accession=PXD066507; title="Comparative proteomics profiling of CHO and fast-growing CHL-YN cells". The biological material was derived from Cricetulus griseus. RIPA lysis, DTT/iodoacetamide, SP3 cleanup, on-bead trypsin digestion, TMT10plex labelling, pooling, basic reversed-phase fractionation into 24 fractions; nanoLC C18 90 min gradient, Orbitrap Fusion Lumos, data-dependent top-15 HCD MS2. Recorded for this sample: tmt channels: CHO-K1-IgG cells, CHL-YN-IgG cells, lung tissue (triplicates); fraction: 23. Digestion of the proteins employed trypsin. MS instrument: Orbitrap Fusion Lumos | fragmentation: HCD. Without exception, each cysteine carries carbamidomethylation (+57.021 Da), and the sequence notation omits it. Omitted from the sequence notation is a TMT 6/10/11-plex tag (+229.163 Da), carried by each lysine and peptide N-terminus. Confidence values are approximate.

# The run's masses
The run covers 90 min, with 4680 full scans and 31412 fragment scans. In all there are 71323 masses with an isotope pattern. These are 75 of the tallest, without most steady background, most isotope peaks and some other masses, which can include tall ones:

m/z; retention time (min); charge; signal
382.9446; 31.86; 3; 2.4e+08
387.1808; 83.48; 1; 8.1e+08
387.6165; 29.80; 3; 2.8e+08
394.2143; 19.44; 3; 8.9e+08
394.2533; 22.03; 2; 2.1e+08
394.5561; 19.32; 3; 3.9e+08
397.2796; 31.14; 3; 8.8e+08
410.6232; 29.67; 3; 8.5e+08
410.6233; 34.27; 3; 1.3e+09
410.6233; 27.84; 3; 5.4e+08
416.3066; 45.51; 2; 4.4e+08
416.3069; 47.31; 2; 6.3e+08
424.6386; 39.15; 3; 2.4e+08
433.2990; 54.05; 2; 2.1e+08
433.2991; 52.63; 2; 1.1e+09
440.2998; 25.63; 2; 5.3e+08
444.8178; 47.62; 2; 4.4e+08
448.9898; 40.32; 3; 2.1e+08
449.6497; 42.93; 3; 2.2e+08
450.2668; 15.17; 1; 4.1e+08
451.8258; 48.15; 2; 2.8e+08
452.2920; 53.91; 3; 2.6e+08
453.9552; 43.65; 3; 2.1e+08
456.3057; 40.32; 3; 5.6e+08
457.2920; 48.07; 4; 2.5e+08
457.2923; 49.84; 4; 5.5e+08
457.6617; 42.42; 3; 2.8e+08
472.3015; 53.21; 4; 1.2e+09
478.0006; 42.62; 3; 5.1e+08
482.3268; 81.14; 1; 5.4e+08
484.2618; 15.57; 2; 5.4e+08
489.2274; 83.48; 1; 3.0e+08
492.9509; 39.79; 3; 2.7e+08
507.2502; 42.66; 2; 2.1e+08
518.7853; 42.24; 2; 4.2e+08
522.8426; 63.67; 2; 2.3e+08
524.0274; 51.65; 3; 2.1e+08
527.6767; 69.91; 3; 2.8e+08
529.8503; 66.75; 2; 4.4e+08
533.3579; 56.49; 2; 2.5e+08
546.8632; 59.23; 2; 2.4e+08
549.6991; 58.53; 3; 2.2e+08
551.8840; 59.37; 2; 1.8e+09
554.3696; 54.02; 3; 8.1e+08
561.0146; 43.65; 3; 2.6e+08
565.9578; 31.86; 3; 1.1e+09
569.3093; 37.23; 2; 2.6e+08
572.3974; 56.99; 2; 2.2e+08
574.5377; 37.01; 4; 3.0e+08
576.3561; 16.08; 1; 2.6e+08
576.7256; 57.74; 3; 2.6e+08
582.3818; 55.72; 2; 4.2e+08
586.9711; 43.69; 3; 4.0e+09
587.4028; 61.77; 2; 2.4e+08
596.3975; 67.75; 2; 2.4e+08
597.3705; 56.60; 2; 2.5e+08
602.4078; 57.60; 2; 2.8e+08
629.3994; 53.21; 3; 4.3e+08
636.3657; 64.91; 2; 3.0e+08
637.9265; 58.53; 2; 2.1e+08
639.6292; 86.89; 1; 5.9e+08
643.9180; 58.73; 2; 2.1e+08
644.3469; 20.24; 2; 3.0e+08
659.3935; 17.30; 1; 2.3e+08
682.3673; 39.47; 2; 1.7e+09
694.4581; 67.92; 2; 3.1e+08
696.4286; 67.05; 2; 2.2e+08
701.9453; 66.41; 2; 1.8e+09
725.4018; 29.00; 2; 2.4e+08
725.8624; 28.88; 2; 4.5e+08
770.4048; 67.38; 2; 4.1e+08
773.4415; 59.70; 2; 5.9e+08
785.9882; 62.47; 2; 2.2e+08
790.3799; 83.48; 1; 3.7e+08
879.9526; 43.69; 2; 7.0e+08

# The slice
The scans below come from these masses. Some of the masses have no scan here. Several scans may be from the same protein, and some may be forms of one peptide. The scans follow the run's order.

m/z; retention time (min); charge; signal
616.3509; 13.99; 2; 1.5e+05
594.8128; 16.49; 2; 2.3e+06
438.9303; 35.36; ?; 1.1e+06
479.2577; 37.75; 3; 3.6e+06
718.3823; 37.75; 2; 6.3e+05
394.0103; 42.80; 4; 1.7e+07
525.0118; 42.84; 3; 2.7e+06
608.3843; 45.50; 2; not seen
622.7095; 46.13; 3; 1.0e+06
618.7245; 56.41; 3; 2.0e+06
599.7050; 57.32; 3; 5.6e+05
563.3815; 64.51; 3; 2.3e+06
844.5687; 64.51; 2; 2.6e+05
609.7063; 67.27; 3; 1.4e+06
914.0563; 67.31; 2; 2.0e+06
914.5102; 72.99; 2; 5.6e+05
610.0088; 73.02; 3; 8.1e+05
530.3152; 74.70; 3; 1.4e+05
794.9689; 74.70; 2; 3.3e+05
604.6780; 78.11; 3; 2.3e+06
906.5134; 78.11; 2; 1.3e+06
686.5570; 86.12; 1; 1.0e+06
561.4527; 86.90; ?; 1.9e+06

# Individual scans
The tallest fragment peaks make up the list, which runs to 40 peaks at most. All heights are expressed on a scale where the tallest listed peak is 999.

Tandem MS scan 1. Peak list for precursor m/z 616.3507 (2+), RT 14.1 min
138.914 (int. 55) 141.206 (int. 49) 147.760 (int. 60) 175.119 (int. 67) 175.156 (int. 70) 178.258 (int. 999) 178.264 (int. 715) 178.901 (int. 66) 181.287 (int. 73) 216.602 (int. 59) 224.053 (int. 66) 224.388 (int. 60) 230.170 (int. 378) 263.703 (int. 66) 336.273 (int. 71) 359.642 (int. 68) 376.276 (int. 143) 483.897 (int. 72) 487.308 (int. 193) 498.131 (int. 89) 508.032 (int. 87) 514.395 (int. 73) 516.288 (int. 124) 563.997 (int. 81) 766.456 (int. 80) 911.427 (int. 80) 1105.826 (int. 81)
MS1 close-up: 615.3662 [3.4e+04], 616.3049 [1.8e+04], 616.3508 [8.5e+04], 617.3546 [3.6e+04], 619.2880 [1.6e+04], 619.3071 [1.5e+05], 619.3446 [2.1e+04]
ID: unknown

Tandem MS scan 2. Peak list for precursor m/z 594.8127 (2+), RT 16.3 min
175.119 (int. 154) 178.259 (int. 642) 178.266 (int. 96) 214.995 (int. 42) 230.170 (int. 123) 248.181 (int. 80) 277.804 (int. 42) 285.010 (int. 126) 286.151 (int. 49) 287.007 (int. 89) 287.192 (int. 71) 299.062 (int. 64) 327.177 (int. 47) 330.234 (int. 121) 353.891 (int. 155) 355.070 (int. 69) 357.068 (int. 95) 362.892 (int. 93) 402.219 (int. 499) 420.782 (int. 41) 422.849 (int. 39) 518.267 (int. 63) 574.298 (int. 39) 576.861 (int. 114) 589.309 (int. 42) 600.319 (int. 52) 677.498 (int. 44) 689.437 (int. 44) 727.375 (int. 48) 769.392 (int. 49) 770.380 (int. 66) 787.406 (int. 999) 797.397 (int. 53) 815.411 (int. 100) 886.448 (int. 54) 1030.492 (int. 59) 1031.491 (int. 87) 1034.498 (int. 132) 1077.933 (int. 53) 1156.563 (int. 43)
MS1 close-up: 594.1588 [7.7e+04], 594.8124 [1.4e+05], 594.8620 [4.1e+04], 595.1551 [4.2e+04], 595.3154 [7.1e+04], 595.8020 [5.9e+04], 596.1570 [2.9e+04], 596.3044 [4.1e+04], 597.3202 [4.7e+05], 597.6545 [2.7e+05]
ID: GDPTAGSAQR (prob. 0.99)
Protein: Probable ATP-dependent RNA helicase DDX46 (I79_003884, G3H160)
Assigned peaks:
175.119 (int. 154)(y1+) 178.259 (int. 642)(?) 178.266 (int. 96)(?) 214.995 (int. 42)(?) 230.170 (int. 123)(cleaved tag) 248.181 (int. 80)(?) 277.804 (int. 42)(?) 285.010 (int. 126)(?) 286.151 (int. 49)(y2-NH3+) 287.007 (int. 89)(?) 287.192 (int. 71)(b1+) 299.062 (int. 64)(?) 327.177 (int. 47)(?) 330.234 (int. 121)(?) 353.891 (int. 155)(?) 355.070 (int. 69)(?) 357.068 (int. 95)(?) 362.892 (int. 93)(?) 402.219 (int. 499)(b2+) 420.782 (int. 41)(?) 422.849 (int. 39)(?) 518.267 (int. 63)(y5+) 574.298 (int. 39)(?) 576.861 (int. 114)(?) 589.309 (int. 42)(y6+) 600.319 (int. 52)(b4+) 677.498 (int. 44)(?) 689.437 (int. 44)(?) 727.375 (int. 48)(?) 769.392 (int. 49)(y8-H2O+) 770.380 (int. 66)(y8-NH3+) 787.406 (int. 999)(y8+) 797.397 (int. 53)(b7-H2O+) 815.411 (int. 100)(b7+) 886.448 (int. 54)(b8+) 1030.492 (int. 59)(?) 1031.491 (int. 87)(?) 1034.498 (int. 132)(?) 1077.933 (int. 53)(?) 1156.563 (int. 43)(?)

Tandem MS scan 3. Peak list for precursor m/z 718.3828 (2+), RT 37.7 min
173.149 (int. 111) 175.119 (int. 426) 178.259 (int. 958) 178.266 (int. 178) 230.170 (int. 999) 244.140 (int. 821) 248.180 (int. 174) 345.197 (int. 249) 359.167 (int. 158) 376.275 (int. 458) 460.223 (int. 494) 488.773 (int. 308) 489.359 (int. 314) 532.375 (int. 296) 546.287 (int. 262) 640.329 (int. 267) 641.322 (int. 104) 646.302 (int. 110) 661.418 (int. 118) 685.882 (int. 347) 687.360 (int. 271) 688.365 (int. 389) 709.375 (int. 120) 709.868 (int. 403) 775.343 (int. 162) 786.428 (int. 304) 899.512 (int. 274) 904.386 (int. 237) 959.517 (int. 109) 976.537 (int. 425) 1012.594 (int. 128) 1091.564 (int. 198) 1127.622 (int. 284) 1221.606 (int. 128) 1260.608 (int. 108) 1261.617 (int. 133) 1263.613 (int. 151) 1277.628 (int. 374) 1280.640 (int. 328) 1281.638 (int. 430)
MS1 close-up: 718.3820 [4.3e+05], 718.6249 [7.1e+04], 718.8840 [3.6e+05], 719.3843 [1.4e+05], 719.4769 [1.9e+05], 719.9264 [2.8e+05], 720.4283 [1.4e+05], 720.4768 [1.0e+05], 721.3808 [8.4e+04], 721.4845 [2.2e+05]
ID: DDWEEKR (prob. 0.99)
Protein: Matrin-3 (Matr3, A0A8C2MN99)
Assigned peaks:
173.149 (int. 111)(?) 175.119 (int. 426)(y1+) 178.259 (int. 958)(?) 178.266 (int. 178)(?) 230.170 (int. 999)(cleaved tag) 244.140 (int. 821)(?) 248.180 (int. 174)(?) 345.197 (int. 249)(b1+) 359.167 (int. 158)(?) 376.275 (int. 458)(?) 460.223 (int. 494)(b2+) 488.773 (int. 308)(y5++) 489.359 (int. 314)(?) 532.375 (int. 296)(y2+) 546.287 (int. 262)(y6++) 640.329 (int. 267)(?) 641.322 (int. 104)(?) 646.302 (int. 110)(b3+) 661.418 (int. 118)(y3+) 685.882 (int. 347)(?) 687.360 (int. 271)(?) 688.365 (int. 389)(?) 709.375 (int. 120)(p-H2O++) 709.868 (int. 403)(p-NH3++) 775.343 (int. 162)(b4+) 786.428 (int. 304)(?) 899.512 (int. 274)(?) 904.386 (int. 237)(b5+) 959.517 (int. 109)(y5-NH3+) 976.537 (int. 425)(y5+) 1012.594 (int. 128)(?) 1091.564 (int. 198)(y6+) 1127.622 (int. 284)(?) 1221.606 (int. 128)(?) 1260.608 (int. 108)(?) 1261.617 (int. 133)(?) 1263.613 (int. 151)(?) 1277.628 (int. 374)(?) 1280.640 (int. 328)(?) 1281.638 (int. 430)(?)

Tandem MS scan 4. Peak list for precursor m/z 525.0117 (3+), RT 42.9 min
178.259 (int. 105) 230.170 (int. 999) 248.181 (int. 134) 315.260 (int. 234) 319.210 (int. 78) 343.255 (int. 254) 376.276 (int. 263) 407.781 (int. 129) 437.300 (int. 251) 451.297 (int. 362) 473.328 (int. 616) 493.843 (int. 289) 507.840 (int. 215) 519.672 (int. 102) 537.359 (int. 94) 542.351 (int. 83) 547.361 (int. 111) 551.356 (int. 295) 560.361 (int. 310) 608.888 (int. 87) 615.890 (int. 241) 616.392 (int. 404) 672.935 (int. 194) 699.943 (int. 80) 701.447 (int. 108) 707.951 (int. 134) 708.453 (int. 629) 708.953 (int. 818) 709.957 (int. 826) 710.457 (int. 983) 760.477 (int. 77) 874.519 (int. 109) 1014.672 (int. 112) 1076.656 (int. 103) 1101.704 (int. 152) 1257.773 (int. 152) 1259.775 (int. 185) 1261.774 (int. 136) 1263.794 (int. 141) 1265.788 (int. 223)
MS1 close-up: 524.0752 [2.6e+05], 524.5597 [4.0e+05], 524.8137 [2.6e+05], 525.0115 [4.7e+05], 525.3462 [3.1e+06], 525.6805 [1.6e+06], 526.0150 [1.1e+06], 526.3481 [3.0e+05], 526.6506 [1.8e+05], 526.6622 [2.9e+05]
ID: IHGVGFKK (prob. 0.90)
Protein: Large ribosomal subunit protein eL31 (Rpl31, G3HHK3)
Assigned peaks:
178.259 (int. 105)(?) 230.170 (int. 999)(cleaved tag) 248.181 (int. 134)(?) 315.260 (int. 234)(a1+) 319.210 (int. 78)(?) 343.255 (int. 254)(b1+) 376.276 (int. 263)(y1+) 407.781 (int. 129)(?) 437.300 (int. 251)(?) 451.297 (int. 362)(?) 473.328 (int. 616)(?) 493.843 (int. 289)(?) 507.840 (int. 215)(?) 519.672 (int. 102)(?) 537.359 (int. 94)(?) 542.351 (int. 83)(?) 547.361 (int. 111)(y6++) 551.356 (int. 295)(?) 560.361 (int. 310)(?) 608.888 (int. 87)(?) 615.890 (int. 241)(y7++) 616.392 (int. 404)(?) 672.935 (int. 194)(?) 699.943 (int. 80)(?) 701.447 (int. 108)(?) 707.951 (int. 134)(?) 708.453 (int. 629)(?) 708.953 (int. 818)(?) 709.957 (int. 826)(?) 710.457 (int. 983)(?) 760.477 (int. 77)(?) 874.519 (int. 109)(?) 1014.672 (int. 112)(?) 1076.656 (int. 103)(?) 1101.704 (int. 152)(?) 1257.773 (int. 152)(?) 1259.775 (int. 185)(?) 1261.774 (int. 136)(?) 1263.794 (int. 141)(?) 1265.788 (int. 223)(?)

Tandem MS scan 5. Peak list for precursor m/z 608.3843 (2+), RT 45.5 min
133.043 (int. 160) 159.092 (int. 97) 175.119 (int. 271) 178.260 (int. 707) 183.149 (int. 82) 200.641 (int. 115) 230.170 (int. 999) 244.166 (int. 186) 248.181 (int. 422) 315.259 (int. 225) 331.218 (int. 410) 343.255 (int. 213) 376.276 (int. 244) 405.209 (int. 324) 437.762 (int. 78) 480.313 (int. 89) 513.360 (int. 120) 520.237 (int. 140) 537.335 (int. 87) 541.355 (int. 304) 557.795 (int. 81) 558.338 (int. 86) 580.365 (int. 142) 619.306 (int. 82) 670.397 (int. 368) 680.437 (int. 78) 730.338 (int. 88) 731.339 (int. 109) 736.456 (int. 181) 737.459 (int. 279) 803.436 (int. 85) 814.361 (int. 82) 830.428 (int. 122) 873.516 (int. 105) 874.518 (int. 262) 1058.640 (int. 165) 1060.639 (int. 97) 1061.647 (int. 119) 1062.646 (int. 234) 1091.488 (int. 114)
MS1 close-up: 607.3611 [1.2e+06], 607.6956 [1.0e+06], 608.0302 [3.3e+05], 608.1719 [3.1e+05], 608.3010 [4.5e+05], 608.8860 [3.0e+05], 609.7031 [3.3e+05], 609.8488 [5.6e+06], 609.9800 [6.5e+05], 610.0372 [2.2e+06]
ID: IHGVGFK (prob. 0.98)
Protein: Large ribosomal subunit protein eL31 (Rpl31, G3HHK3)
Assigned peaks:
133.043 (int. 160)(?) 159.092 (int. 97)(?) 175.119 (int. 271)(?) 178.260 (int. 707)(?) 183.149 (int. 82)(?) 200.641 (int. 115)(?) 230.170 (int. 999)(cleaved tag) 244.166 (int. 186)(?) 248.181 (int. 422)(?) 315.259 (int. 225)(a1+) 331.218 (int. 410)(?) 343.255 (int. 213)(b1+) 376.276 (int. 244)(y1+) 405.209 (int. 324)(?) 437.762 (int. 78)(?) 480.313 (int. 89)(b2+) 513.360 (int. 120)(?) 520.237 (int. 140)(?) 537.335 (int. 87)(b3+) 541.355 (int. 304)(?) 557.795 (int. 81)(?) 558.338 (int. 86)(?) 580.365 (int. 142)(y3+) 619.306 (int. 82)(?) 670.397 (int. 368)(?) 680.437 (int. 78)(?) 730.338 (int. 88)(?) 731.339 (int. 109)(?) 736.456 (int. 181)(y5+) 737.459 (int. 279)(?) 803.436 (int. 85)(?) 814.361 (int. 82)(?) 830.428 (int. 122)(?) 873.516 (int. 105)(y6+) 874.518 (int. 262)(?) 1058.640 (int. 165)(?) 1060.639 (int. 97)(?) 1061.647 (int. 119)(?) 1062.646 (int. 234)(?) 1091.488 (int. 114)(?)

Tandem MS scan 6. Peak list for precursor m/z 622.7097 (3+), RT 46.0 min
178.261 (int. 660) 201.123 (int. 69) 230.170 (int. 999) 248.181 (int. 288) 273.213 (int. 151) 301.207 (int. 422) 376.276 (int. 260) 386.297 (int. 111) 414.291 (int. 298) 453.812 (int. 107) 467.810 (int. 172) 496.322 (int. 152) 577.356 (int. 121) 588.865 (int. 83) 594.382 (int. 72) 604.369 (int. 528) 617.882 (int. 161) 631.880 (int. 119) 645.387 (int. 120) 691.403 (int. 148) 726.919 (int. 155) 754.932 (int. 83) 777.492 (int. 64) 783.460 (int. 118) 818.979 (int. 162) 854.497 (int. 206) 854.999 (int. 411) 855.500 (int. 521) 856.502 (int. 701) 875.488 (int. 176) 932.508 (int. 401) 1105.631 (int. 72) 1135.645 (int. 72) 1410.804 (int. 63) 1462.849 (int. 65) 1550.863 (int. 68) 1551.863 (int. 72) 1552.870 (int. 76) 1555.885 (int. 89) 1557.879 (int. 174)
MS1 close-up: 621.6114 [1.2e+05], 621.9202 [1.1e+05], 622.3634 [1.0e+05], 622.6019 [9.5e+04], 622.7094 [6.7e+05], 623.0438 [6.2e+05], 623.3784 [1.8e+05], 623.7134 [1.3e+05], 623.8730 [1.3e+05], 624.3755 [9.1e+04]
ID: AIYKGPSSPMK (prob. 0.99)
Protein: Catechol O-methyltransferase (Comt, G3HEP7)
Assigned peaks:
178.261 (int. 660)(?) 201.123 (int. 69)(?) 230.170 (int. 999)(cleaved tag) 248.181 (int. 288)(?) 273.213 (int. 151)(a1+) 301.207 (int. 422)(b1+) 376.276 (int. 260)(y1+) 386.297 (int. 111)(a2+) 414.291 (int. 298)(b2+) 453.812 (int. 107)(?) 467.810 (int. 172)(b4++) 496.322 (int. 152)(b5++) 577.356 (int. 121)(b3+) 588.865 (int. 83)(?) 594.382 (int. 72)(?) 604.369 (int. 528)(y3+) 617.882 (int. 161)(?) 631.880 (int. 119)(b8++) 645.387 (int. 120)(y8++) 691.403 (int. 148)(y4+) 726.919 (int. 155)(y9++) 754.932 (int. 83)(?) 777.492 (int. 64)(?) 783.460 (int. 118)(y10++) 818.979 (int. 162)(?) 854.497 (int. 206)(?) 854.999 (int. 411)(?) 855.500 (int. 521)(?) 856.502 (int. 701)(?) 875.488 (int. 176)(y6+) 932.508 (int. 401)(y7+) 1105.631 (int. 72)(?) 1135.645 (int. 72)(?) 1410.804 (int. 63)(?) 1462.849 (int. 65)(?) 1550.863 (int. 68)(?) 1551.863 (int. 72)(?) 1552.870 (int. 76)(?) 1555.885 (int. 89)(?) 1557.879 (int. 174)(?)

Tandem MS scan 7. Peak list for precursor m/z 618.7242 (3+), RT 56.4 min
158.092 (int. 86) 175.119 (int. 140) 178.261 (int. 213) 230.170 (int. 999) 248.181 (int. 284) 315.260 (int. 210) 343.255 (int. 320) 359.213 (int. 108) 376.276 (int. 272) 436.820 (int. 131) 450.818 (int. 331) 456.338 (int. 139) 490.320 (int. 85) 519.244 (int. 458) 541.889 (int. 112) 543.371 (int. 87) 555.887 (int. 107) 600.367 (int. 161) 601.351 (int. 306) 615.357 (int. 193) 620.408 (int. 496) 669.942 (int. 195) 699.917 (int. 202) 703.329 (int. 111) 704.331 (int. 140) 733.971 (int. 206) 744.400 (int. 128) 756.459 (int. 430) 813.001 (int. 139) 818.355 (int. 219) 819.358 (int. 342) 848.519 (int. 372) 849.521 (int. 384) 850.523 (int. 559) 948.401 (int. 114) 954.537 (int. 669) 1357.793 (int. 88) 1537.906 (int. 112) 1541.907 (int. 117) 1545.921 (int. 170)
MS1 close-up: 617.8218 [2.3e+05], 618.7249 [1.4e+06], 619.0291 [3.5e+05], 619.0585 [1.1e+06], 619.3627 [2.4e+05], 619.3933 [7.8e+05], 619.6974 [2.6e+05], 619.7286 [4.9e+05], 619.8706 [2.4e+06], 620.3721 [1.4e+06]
ID: ILSKPIEVQVGGR (prob. 0.99)
Protein: Probable ATP-dependent RNA helicase DDX46 (I79_003884, G3H160)
Assigned peaks:
158.092 (int. 86)(y1-NH3+) 175.119 (int. 140)(y1+) 178.261 (int. 213)(?) 230.170 (int. 999)(cleaved tag) 248.181 (int. 284)(?) 315.260 (int. 210)(a1+) 343.255 (int. 320)(b1+) 359.213 (int. 108)(?) 376.276 (int. 272)(?) 436.820 (int. 131)(?) 450.818 (int. 331)(b4++) 456.338 (int. 139)(b2+) 490.320 (int. 85)(?) 519.244 (int. 458)(?) 541.889 (int. 112)(?) 543.371 (int. 87)(b3+) 555.887 (int. 107)(b6++) 600.367 (int. 161)(?) 601.351 (int. 306)(?) 615.357 (int. 193)(y6+) 620.408 (int. 496)(b7++) 669.942 (int. 195)(b8++) 699.917 (int. 202)(y11++) 703.329 (int. 111)(?) 704.331 (int. 140)(?) 733.971 (int. 206)(b9++) 744.400 (int. 128)(y7+) 756.459 (int. 430)(y12++) 813.001 (int. 139)(?) 818.355 (int. 219)(?) 819.358 (int. 342)(?) 848.519 (int. 372)(?) 849.521 (int. 384)(?) 850.523 (int. 559)(?) 948.401 (int. 114)(?) 954.537 (int. 669)(y9+) 1357.793 (int. 88)(?) 1537.906 (int. 112)(?) 1541.907 (int. 117)(?) 1545.921 (int. 170)(?)

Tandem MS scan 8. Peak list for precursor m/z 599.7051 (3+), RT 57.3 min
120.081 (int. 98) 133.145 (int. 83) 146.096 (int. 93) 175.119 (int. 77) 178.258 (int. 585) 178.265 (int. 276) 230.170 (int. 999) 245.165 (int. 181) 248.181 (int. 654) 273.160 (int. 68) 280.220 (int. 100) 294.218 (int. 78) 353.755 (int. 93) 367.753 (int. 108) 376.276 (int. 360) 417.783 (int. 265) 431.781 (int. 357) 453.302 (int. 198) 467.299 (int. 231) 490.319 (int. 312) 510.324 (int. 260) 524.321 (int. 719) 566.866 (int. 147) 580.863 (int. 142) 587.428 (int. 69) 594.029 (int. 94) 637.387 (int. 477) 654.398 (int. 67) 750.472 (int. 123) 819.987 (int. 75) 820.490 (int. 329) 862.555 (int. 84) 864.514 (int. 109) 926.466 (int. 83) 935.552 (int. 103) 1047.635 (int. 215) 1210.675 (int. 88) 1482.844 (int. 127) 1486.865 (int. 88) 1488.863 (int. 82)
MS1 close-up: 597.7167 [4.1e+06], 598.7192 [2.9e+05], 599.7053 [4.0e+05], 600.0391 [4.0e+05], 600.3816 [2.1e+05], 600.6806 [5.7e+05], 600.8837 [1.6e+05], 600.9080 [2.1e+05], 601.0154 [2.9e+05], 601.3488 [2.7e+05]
ID: KFQANIFNK (prob. 0.99)
Protein: Myosin phosphatase Rho-interacting protein (Mprip, A0A9J7GDH0)
Assigned peaks:
120.081 (int. 98)(F immonium) 133.145 (int. 83)(?) 146.096 (int. 93)(?) 175.119 (int. 77)(?) 178.258 (int. 585)(?) 178.265 (int. 276)(?) 230.170 (int. 999)(cleaved tag) 245.165 (int. 181)(?) 248.181 (int. 654)(?) 273.160 (int. 68)(?) 280.220 (int. 100)(?) 294.218 (int. 78)(b1++) 353.755 (int. 93)(?) 367.753 (int. 108)(b2++) 376.276 (int. 360)(y1+) 417.783 (int. 265)(?) 431.781 (int. 357)(b3++) 453.302 (int. 198)(?) 467.299 (int. 231)(b4++) 490.319 (int. 312)(y2+) 510.324 (int. 260)(?) 524.321 (int. 719)(b5++) 566.866 (int. 147)(?) 580.863 (int. 142)(b6++) 587.428 (int. 69)(b1+) 594.029 (int. 94)(p-NH3+++) 637.387 (int. 477)(y3+) 654.398 (int. 67)(b7++) 750.472 (int. 123)(y4+) 819.987 (int. 75)(?) 820.490 (int. 329)(?) 862.555 (int. 84)(b3+) 864.514 (int. 109)(y5+) 926.466 (int. 83)(?) 935.552 (int. 103)(y6+) 1047.635 (int. 215)(b5+) 1210.675 (int. 88)(y8+) 1482.844 (int. 127)(?) 1486.865 (int. 88)(?) 1488.863 (int. 82)(?)

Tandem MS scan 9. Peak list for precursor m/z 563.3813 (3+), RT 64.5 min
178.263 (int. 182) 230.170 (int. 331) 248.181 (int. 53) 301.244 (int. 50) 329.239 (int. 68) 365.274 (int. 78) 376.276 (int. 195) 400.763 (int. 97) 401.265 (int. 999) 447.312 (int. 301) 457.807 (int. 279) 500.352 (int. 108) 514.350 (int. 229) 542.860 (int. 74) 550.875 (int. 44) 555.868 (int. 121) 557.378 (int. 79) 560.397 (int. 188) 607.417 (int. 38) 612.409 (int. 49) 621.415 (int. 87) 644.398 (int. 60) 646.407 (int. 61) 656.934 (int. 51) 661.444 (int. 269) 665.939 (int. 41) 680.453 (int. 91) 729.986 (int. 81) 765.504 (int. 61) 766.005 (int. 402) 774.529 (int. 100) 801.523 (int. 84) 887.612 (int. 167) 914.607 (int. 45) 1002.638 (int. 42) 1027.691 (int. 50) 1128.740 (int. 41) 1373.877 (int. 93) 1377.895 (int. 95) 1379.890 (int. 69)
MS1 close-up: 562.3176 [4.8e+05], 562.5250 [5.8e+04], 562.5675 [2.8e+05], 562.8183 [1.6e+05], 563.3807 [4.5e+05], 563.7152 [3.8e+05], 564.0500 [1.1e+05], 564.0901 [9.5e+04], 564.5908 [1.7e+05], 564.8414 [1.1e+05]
ID: VKDLLTLAK (prob. 0.99)
Protein: Cytospin-A (LOC100768534, A0A8C2MQX5)
Assigned peaks:
178.263 (int. 182)(?) 230.170 (int. 331)(cleaved tag) 248.181 (int. 53)(?) 301.244 (int. 50)(a1+) 329.239 (int. 68)(b1+) 365.274 (int. 78)(?) 376.276 (int. 195)(y1+) 400.763 (int. 97)(?) 401.265 (int. 999)(b3++) 447.312 (int. 301)(y2+) 457.807 (int. 279)(b4++) 500.352 (int. 108)(?) 514.350 (int. 229)(b5++) 542.860 (int. 74)(?) 550.875 (int. 44)(?) 555.868 (int. 121)(b6-H2O++) 557.378 (int. 79)(p-H2O+++) 560.397 (int. 188)(y3+) 607.417 (int. 38)(?) 612.409 (int. 49)(b7-H2O++) 621.415 (int. 87)(b7++) 644.398 (int. 60)(?) 646.407 (int. 61)(?) 656.934 (int. 51)(b8++) 661.444 (int. 269)(y4+) 665.939 (int. 41)(?) 680.453 (int. 91)(y8++) 729.986 (int. 81)(?) 765.504 (int. 61)(?) 766.005 (int. 402)(?) 774.529 (int. 100)(y5+) 801.523 (int. 84)(b3+) 887.612 (int. 167)(y6+) 914.607 (int. 45)(b4+) 1002.638 (int. 42)(y7+) 1027.691 (int. 50)(b5+) 1128.740 (int. 41)(b6+) 1373.877 (int. 93)(?) 1377.895 (int. 95)(?) 1379.890 (int. 69)(?)

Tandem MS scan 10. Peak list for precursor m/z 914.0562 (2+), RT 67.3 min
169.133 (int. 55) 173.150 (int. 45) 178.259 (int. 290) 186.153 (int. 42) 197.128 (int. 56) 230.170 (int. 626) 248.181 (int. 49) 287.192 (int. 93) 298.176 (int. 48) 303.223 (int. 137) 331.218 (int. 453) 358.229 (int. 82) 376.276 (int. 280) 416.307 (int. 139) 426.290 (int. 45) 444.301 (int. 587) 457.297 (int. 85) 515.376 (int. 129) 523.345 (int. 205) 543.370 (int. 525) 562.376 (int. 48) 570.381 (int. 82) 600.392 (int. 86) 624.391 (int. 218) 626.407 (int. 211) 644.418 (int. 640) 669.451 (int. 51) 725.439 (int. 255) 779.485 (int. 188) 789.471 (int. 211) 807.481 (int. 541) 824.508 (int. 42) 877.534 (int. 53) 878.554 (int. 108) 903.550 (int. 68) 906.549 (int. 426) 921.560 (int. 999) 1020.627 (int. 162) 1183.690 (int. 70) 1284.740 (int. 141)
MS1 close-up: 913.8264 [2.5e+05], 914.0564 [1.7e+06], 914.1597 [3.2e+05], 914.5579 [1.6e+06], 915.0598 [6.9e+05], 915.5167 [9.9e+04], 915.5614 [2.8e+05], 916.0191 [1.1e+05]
ID: TLVTYVPVTTFK (prob. 0.99)
Protein: Large ribosomal subunit protein eL31 (Rpl31, G3HHK3)
Assigned peaks:
169.133 (int. 55)(int VP-CO) 173.150 (int. 45)(?) 178.259 (int. 290)(?) 186.153 (int. 42)(?) 197.128 (int. 56)(int VP) 230.170 (int. 626)(cleaved tag) 248.181 (int. 49)(?) 287.192 (int. 93)(?) 298.176 (int. 48)(int PVT) 303.223 (int. 137)(a1+) 331.218 (int. 453)(b1+) 358.229 (int. 82)(?) 376.276 (int. 280)(y1+) 416.307 (int. 139)(a2+) 426.290 (int. 45)(b2-H2O+) 444.301 (int. 587)(b2+) 457.297 (int. 85)(?) 515.376 (int. 129)(a3+) 523.345 (int. 205)(y2+) 543.370 (int. 525)(b3+) 562.376 (int. 48)(?) 570.381 (int. 82)(?) 600.392 (int. 86)(?) 624.391 (int. 218)(y3+) 626.407 (int. 211)(b4-H2O+) 644.418 (int. 640)(b4+) 669.451 (int. 51)(?) 725.439 (int. 255)(y4+) 779.485 (int. 188)(a5+) 789.471 (int. 211)(b5-H2O+) 807.481 (int. 541)(b5+) 824.508 (int. 42)(y5+) 877.534 (int. 53)(?) 878.554 (int. 108)(a6+) 903.550 (int. 68)(y6-H2O+) 906.549 (int. 426)(b6+) 921.560 (int. 999)(y6+) 1020.627 (int. 162)(y7+) 1183.690 (int. 70)(y8+) 1284.740 (int. 141)(y9+)

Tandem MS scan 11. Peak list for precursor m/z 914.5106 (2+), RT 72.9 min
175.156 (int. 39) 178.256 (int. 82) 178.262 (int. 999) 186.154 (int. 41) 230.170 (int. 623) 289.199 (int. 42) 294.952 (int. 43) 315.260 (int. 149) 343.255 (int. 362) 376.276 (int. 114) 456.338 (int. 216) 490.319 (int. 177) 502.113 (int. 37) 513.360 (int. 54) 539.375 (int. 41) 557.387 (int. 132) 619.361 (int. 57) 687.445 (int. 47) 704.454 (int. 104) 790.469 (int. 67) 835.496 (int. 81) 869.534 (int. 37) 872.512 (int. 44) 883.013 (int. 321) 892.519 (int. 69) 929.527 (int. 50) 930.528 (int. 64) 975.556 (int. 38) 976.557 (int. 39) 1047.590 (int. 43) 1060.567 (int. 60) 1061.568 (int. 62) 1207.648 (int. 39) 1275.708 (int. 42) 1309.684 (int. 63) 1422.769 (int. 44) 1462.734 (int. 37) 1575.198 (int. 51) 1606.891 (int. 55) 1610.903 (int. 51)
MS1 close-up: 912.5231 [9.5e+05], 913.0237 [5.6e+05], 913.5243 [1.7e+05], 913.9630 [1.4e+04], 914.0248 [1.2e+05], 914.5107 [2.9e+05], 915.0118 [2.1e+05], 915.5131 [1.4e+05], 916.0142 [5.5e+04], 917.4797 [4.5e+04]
ID: LLTFMGM[+15.9949]AVENK (prob. 0.99)
Protein: Eukaryotic translation initiation factor 3 subunit M (Eif3m, G3GZB1)
Assigned peaks:
175.156 (int. 39)(?) 178.256 (int. 82)(?) 178.262 (int. 999)(?) 186.154 (int. 41)(?) 230.170 (int. 623)(cleaved tag) 289.199 (int. 42)(?) 294.952 (int. 43)(?) 315.260 (int. 149)(a1+) 343.255 (int. 362)(b1+) 376.276 (int. 114)(y1+) 456.338 (int. 216)(b2+) 490.319 (int. 177)(y2+) 502.113 (int. 37)(?) 513.360 (int. 54)(?) 539.375 (int. 41)(b3-H2O+) 557.387 (int. 132)(b3+) 619.361 (int. 57)(y3+) 687.445 (int. 47)(?) 704.454 (int. 104)(b4+) 790.469 (int. 67)(?) 835.496 (int. 81)(b5+) 869.534 (int. 37)(?) 872.512 (int. 44)(?) 883.013 (int. 321)(?) 892.519 (int. 69)(b6+) 929.527 (int. 50)(y7-CH4SO+) 930.528 (int. 64)(?) 975.556 (int. 38)(b7-CH4SO+) 976.557 (int. 39)(b7-CH4SO+ 13C) 1047.590 (int. 43)(?) 1060.567 (int. 60)(y8-CH4SO+) 1061.568 (int. 62)(y8-CH4SO+ 13C) 1207.648 (int. 39)(?) 1275.708 (int. 42)(?) 1309.684 (int. 63)(?) 1422.769 (int. 44)(?) 1462.734 (int. 37)(?) 1575.198 (int. 51)(?) 1606.891 (int. 55)(?) 1610.903 (int. 51)(?)

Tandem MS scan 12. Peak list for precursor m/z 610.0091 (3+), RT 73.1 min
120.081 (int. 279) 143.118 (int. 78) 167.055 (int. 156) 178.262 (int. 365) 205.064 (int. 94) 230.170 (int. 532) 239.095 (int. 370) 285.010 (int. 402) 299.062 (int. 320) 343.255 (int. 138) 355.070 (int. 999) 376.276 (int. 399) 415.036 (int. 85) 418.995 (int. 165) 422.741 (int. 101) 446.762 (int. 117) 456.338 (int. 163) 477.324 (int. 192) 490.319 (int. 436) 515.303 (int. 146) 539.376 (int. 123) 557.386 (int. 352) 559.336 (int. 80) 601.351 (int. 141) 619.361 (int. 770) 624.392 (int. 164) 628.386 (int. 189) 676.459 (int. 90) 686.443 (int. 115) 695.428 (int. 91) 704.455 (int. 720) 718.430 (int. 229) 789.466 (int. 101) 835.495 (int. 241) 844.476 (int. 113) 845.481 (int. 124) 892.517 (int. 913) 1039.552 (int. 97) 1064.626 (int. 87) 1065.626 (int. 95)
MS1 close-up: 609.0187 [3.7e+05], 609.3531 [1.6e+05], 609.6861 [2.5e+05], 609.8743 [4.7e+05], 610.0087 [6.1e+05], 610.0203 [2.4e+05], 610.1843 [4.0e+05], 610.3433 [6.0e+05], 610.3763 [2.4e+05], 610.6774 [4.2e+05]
Same neutral mass as scan 11, in a different charge state and at about the same time. Recurring here: scan 11's b2+, b3+, b4+, b5+, b6+, y1+, y2+ and y3+.
ID: LLTFMGM[+15.9949]AVENK (prob. 0.99)
Protein: Eukaryotic translation initiation factor 3 subunit M (Eif3m, G3GZB1)
Assigned peaks:
120.081 (int. 279)(F immonium) 143.118 (int. 78)(?) 167.055 (int. 156)(?) 178.262 (int. 365)(?) 205.064 (int. 94)(int GM[+15.9949]) 230.170 (int. 532)(cleaved tag) 239.095 (int. 370)(?) 285.010 (int. 402)(?) 299.062 (int. 320)(?) 343.255 (int. 138)(b1+) 355.070 (int. 999)(?) 376.276 (int. 399)(y1+) 415.036 (int. 85)(?) 418.995 (int. 165)(?) 422.741 (int. 101)(?) 446.762 (int. 117)(?) 456.338 (int. 163)(b2+) 477.324 (int. 192)(?) 490.319 (int. 436)(y2+) 515.303 (int. 146)(?) 539.376 (int. 123)(b3-H2O+) 557.386 (int. 352)(b3+) 559.336 (int. 80)(?) 601.351 (int. 141)(y3-H2O+) 619.361 (int. 770)(y3+) 624.392 (int. 164)(?) 628.386 (int. 189)(?) 676.459 (int. 90)(a4+) 686.443 (int. 115)(b4-H2O+) 695.428 (int. 91)(?) 704.455 (int. 720)(b4+) 718.430 (int. 229)(y4+) 789.466 (int. 101)(y5+) 835.495 (int. 241)(b5+) 844.476 (int. 113)(?) 845.481 (int. 124)(?) 892.517 (int. 913)(b6+) 1039.552 (int. 97)(b7+) 1064.626 (int. 87)(?) 1065.626 (int. 95)(?)

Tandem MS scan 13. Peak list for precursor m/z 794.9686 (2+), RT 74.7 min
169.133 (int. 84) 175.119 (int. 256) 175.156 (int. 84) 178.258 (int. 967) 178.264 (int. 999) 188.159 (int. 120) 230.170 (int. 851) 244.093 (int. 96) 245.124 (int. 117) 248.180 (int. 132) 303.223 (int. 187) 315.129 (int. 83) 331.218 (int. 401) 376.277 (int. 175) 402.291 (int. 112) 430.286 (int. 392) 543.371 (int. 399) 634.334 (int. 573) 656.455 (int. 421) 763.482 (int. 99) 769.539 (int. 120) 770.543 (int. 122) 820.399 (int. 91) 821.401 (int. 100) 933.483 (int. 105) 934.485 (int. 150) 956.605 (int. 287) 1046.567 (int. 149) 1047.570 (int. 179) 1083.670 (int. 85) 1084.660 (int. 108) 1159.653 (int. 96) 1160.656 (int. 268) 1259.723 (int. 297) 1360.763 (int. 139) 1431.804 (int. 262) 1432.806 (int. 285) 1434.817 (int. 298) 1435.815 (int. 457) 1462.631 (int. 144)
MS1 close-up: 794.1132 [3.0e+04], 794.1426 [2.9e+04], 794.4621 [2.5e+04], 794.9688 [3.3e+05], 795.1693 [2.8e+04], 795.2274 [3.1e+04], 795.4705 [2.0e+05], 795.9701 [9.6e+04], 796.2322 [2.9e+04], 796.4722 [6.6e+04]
ID: TVLLLADQMISR (prob. 0.99)
Protein: non-specific serine/threonine protein kinase (I79_021911, G3IDX3)
Assigned peaks:
169.133 (int. 84)(?) 175.119 (int. 256)(y1+) 175.156 (int. 84)(?) 178.258 (int. 967)(?) 178.264 (int. 999)(?) 188.159 (int. 120)(?) 230.170 (int. 851)(cleaved tag) 244.093 (int. 96)(?) 245.124 (int. 117)(y2-NH3+) 248.180 (int. 132)(?) 303.223 (int. 187)(a1+) 315.129 (int. 83)(int ADQ) 331.218 (int. 401)(b1+) 376.277 (int. 175)(?) 402.291 (int. 112)(a2+) 430.286 (int. 392)(b2+) 543.371 (int. 399)(b3+) 634.334 (int. 573)(y5+) 656.455 (int. 421)(b4+) 763.482 (int. 99)(?) 769.539 (int. 120)(b5+) 770.543 (int. 122)(?) 820.399 (int. 91)(y7+) 821.401 (int. 100)(?) 933.483 (int. 105)(y8+) 934.485 (int. 150)(?) 956.605 (int. 287)(?) 1046.567 (int. 149)(y9+) 1047.570 (int. 179)(y9+ 13C) 1083.670 (int. 85)(b8+) 1084.660 (int. 108)(?) 1159.653 (int. 96)(y10+) 1160.656 (int. 268)(?) 1259.723 (int. 297)(?) 1360.763 (int. 139)(?) 1431.804 (int. 262)(?) 1432.806 (int. 285)(?) 1434.817 (int. 298)(?) 1435.815 (int. 457)(?) 1462.631 (int. 144)(?)

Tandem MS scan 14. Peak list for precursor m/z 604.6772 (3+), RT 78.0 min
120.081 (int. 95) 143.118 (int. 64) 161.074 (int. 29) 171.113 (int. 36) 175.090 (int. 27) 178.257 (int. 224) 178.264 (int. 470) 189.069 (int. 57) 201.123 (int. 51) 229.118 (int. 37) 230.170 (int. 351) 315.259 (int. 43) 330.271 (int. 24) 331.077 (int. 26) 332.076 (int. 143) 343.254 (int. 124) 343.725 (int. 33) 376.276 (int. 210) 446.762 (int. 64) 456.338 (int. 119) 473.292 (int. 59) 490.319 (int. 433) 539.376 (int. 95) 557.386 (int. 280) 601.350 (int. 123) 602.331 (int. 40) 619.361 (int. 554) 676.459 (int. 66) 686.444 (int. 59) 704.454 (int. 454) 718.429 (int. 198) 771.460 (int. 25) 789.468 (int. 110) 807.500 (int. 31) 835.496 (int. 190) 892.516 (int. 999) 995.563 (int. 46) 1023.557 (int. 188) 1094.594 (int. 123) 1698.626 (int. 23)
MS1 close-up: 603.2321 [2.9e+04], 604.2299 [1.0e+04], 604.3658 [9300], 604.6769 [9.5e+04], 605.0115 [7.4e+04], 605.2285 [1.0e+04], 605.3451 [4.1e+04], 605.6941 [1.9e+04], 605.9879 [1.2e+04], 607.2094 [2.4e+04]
Against scan 12, this peptide measures about 16.00 Da lighter. Recurring here: scan 12's b4+, b5+, b6+, y1+, y2+, y3+, y4+ and y5+. Moved by the same mass: scan 12's b7+ to 1023.557.
ID: LLTFMGMAVENK (prob. 0.99)
Protein: Eukaryotic translation initiation factor 3 subunit M (Eif3m, G3GZB1)
Assigned peaks:
120.081 (int. 95)(F immonium) 143.118 (int. 64)(int AV-CO) 161.074 (int. 29)(int MG-CO) 171.113 (int. 36)(int AV) 175.090 (int. 27)(?) 178.257 (int. 224)(?) 178.264 (int. 470)(?) 189.069 (int. 57)(int MG) 201.123 (int. 51)(int VE-CO) 229.118 (int. 37)(int VE) 230.170 (int. 351)(cleaved tag) 315.259 (int. 43)(a1+) 330.271 (int. 24)(?) 331.077 (int. 26)(?) 332.076 (int. 143)(?) 343.254 (int. 124)(b1+) 343.725 (int. 33)(?) 376.276 (int. 210)(y1+) 446.762 (int. 64)(?) 456.338 (int. 119)(b2+) 473.292 (int. 59)(y2-NH3+) 490.319 (int. 433)(y2+) 539.376 (int. 95)(b3-H2O+) 557.386 (int. 280)(b3+) 601.350 (int. 123)(y3-H2O+) 602.331 (int. 40)(y3-NH3+) 619.361 (int. 554)(y3+) 676.459 (int. 66)(a4+) 686.444 (int. 59)(b4-H2O+) 704.454 (int. 454)(b4+) 718.429 (int. 198)(y4+) 771.460 (int. 25)(y5-H2O+) 789.468 (int. 110)(y5+) 807.500 (int. 31)(a5+) 835.496 (int. 190)(b5+) 892.516 (int. 999)(b6+) 995.563 (int. 46)(a7+) 1023.557 (int. 188)(b7+) 1094.594 (int. 123)(b8+) 1698.626 (int. 23)(?)

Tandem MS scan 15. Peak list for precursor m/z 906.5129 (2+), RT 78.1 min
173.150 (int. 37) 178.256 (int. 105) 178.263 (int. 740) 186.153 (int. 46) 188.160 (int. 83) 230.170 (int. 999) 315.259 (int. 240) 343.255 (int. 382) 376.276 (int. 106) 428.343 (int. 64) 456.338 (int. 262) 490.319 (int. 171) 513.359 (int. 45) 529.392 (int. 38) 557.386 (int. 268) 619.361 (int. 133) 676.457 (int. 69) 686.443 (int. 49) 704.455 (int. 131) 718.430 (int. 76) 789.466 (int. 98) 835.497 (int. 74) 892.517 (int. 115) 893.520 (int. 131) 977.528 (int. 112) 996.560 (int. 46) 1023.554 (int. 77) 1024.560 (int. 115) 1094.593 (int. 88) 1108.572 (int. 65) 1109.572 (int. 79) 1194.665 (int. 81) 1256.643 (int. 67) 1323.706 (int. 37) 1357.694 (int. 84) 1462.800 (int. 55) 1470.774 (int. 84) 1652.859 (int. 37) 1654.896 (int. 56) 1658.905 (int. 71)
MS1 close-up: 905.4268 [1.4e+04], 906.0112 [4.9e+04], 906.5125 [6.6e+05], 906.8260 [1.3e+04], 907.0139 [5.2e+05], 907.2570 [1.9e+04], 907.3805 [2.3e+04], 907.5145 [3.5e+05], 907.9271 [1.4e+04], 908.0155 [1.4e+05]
The same neutral mass as scan 14, in a different charge state and at about the same time. The peaks in common include scan 14's b6+, b7+, b8+, y1+, y2+, y3+, y4+ and y5+.
ID: LLTFMGMAVENK (prob. 0.99)
Protein: Eukaryotic translation initiation factor 3 subunit M (Eif3m, G3GZB1)
Assigned peaks:
173.150 (int. 37)(?) 178.256 (int. 105)(?) 178.263 (int. 740)(?) 186.153 (int. 46)(?) 188.160 (int. 83)(?) 230.170 (int. 999)(cleaved tag) 315.259 (int. 240)(a1+) 343.255 (int. 382)(b1+) 376.276 (int. 106)(y1+) 428.343 (int. 64)(a2+) 456.338 (int. 262)(b2+) 490.319 (int. 171)(y2+) 513.359 (int. 45)(?) 529.392 (int. 38)(a3+) 557.386 (int. 268)(b3+) 619.361 (int. 133)(y3+) 676.457 (int. 69)(a4+) 686.443 (int. 49)(b4-H2O+) 704.455 (int. 131)(b4+) 718.430 (int. 76)(y4+) 789.466 (int. 98)(y5+) 835.497 (int. 74)(b5+) 892.517 (int. 115)(b6+) 893.520 (int. 131)(b6+ 13C) 977.528 (int. 112)(y7+) 996.560 (int. 46)(?) 1023.554 (int. 77)(b7+) 1024.560 (int. 115)(?) 1094.593 (int. 88)(b8+) 1108.572 (int. 65)(y8+) 1109.572 (int. 79)(y8+ 13C) 1194.665 (int. 81)(?) 1256.643 (int. 67)(?) 1323.706 (int. 37)(?) 1357.694 (int. 84)(?) 1462.800 (int. 55)(?) 1470.774 (int. 84)(?) 1652.859 (int. 37)(?) 1654.896 (int. 56)(?) 1658.905 (int. 71)(?)

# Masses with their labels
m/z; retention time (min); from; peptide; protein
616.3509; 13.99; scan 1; unknown; -
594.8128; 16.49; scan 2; GDPTAGSAQR; Probable ATP-dependent RNA helicase DDX46 (G3H160)
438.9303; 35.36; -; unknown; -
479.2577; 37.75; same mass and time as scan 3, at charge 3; DDWEEKR; Matr3
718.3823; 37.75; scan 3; DDWEEKR; Matr3
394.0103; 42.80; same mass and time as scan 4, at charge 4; IHGVGFKK; Rpl31
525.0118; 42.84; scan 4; IHGVGFKK; Rpl31
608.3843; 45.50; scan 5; IHGVGFK; Rpl31
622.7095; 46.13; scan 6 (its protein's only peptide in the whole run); AIYKGPSSPMK; Comt (rests on one peptide)
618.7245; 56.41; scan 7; ILSKPIEVQVGGR; Probable ATP-dependent RNA helicase DDX46 (G3H160)
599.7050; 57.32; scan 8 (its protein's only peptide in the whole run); KFQANIFNK; Mprip (rests on one peptide)
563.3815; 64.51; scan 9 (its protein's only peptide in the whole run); VKDLLTLAK; Cytospin-A (A0A8C2MQX5) (rests on one peptide)
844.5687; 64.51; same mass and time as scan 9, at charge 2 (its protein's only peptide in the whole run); VKDLLTLAK; Cytospin-A (A0A8C2MQX5) (rests on one peptide)
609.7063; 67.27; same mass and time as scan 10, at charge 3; TLVTYVPVTTFK; Rpl31
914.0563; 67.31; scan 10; TLVTYVPVTTFK; Rpl31
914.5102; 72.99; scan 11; LLTFMGM[+15.9949]AVENK; Eif3m
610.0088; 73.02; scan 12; LLTFMGM[+15.9949]AVENK; Eif3m
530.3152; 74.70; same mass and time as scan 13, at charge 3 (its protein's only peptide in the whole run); TVLLLADQMISR; non-specific serine/threonine protein kinase (G3IDX3) (rests on one peptide)
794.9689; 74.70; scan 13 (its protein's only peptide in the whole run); TVLLLADQMISR; non-specific serine/threonine protein kinase (G3IDX3) (rests on one peptide)
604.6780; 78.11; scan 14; LLTFMGMAVENK; Eif3m
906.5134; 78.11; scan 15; LLTFMGMAVENK; Eif3m
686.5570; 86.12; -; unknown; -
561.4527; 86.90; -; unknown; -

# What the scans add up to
- Scans 2 and 7: 2 peptides of Probable ATP-dependent RNA helicase DDX46 (I79_003884, G3H160). These scans cover residues 135-144 and 715-727 of its 1172 residues.
- Scans 4, 5 and 10: 3 peptides of Large ribosomal subunit protein eL31 (Rpl31, G3HHK3). These scans cover residues 33-40 and 104-115 of its 125 residues.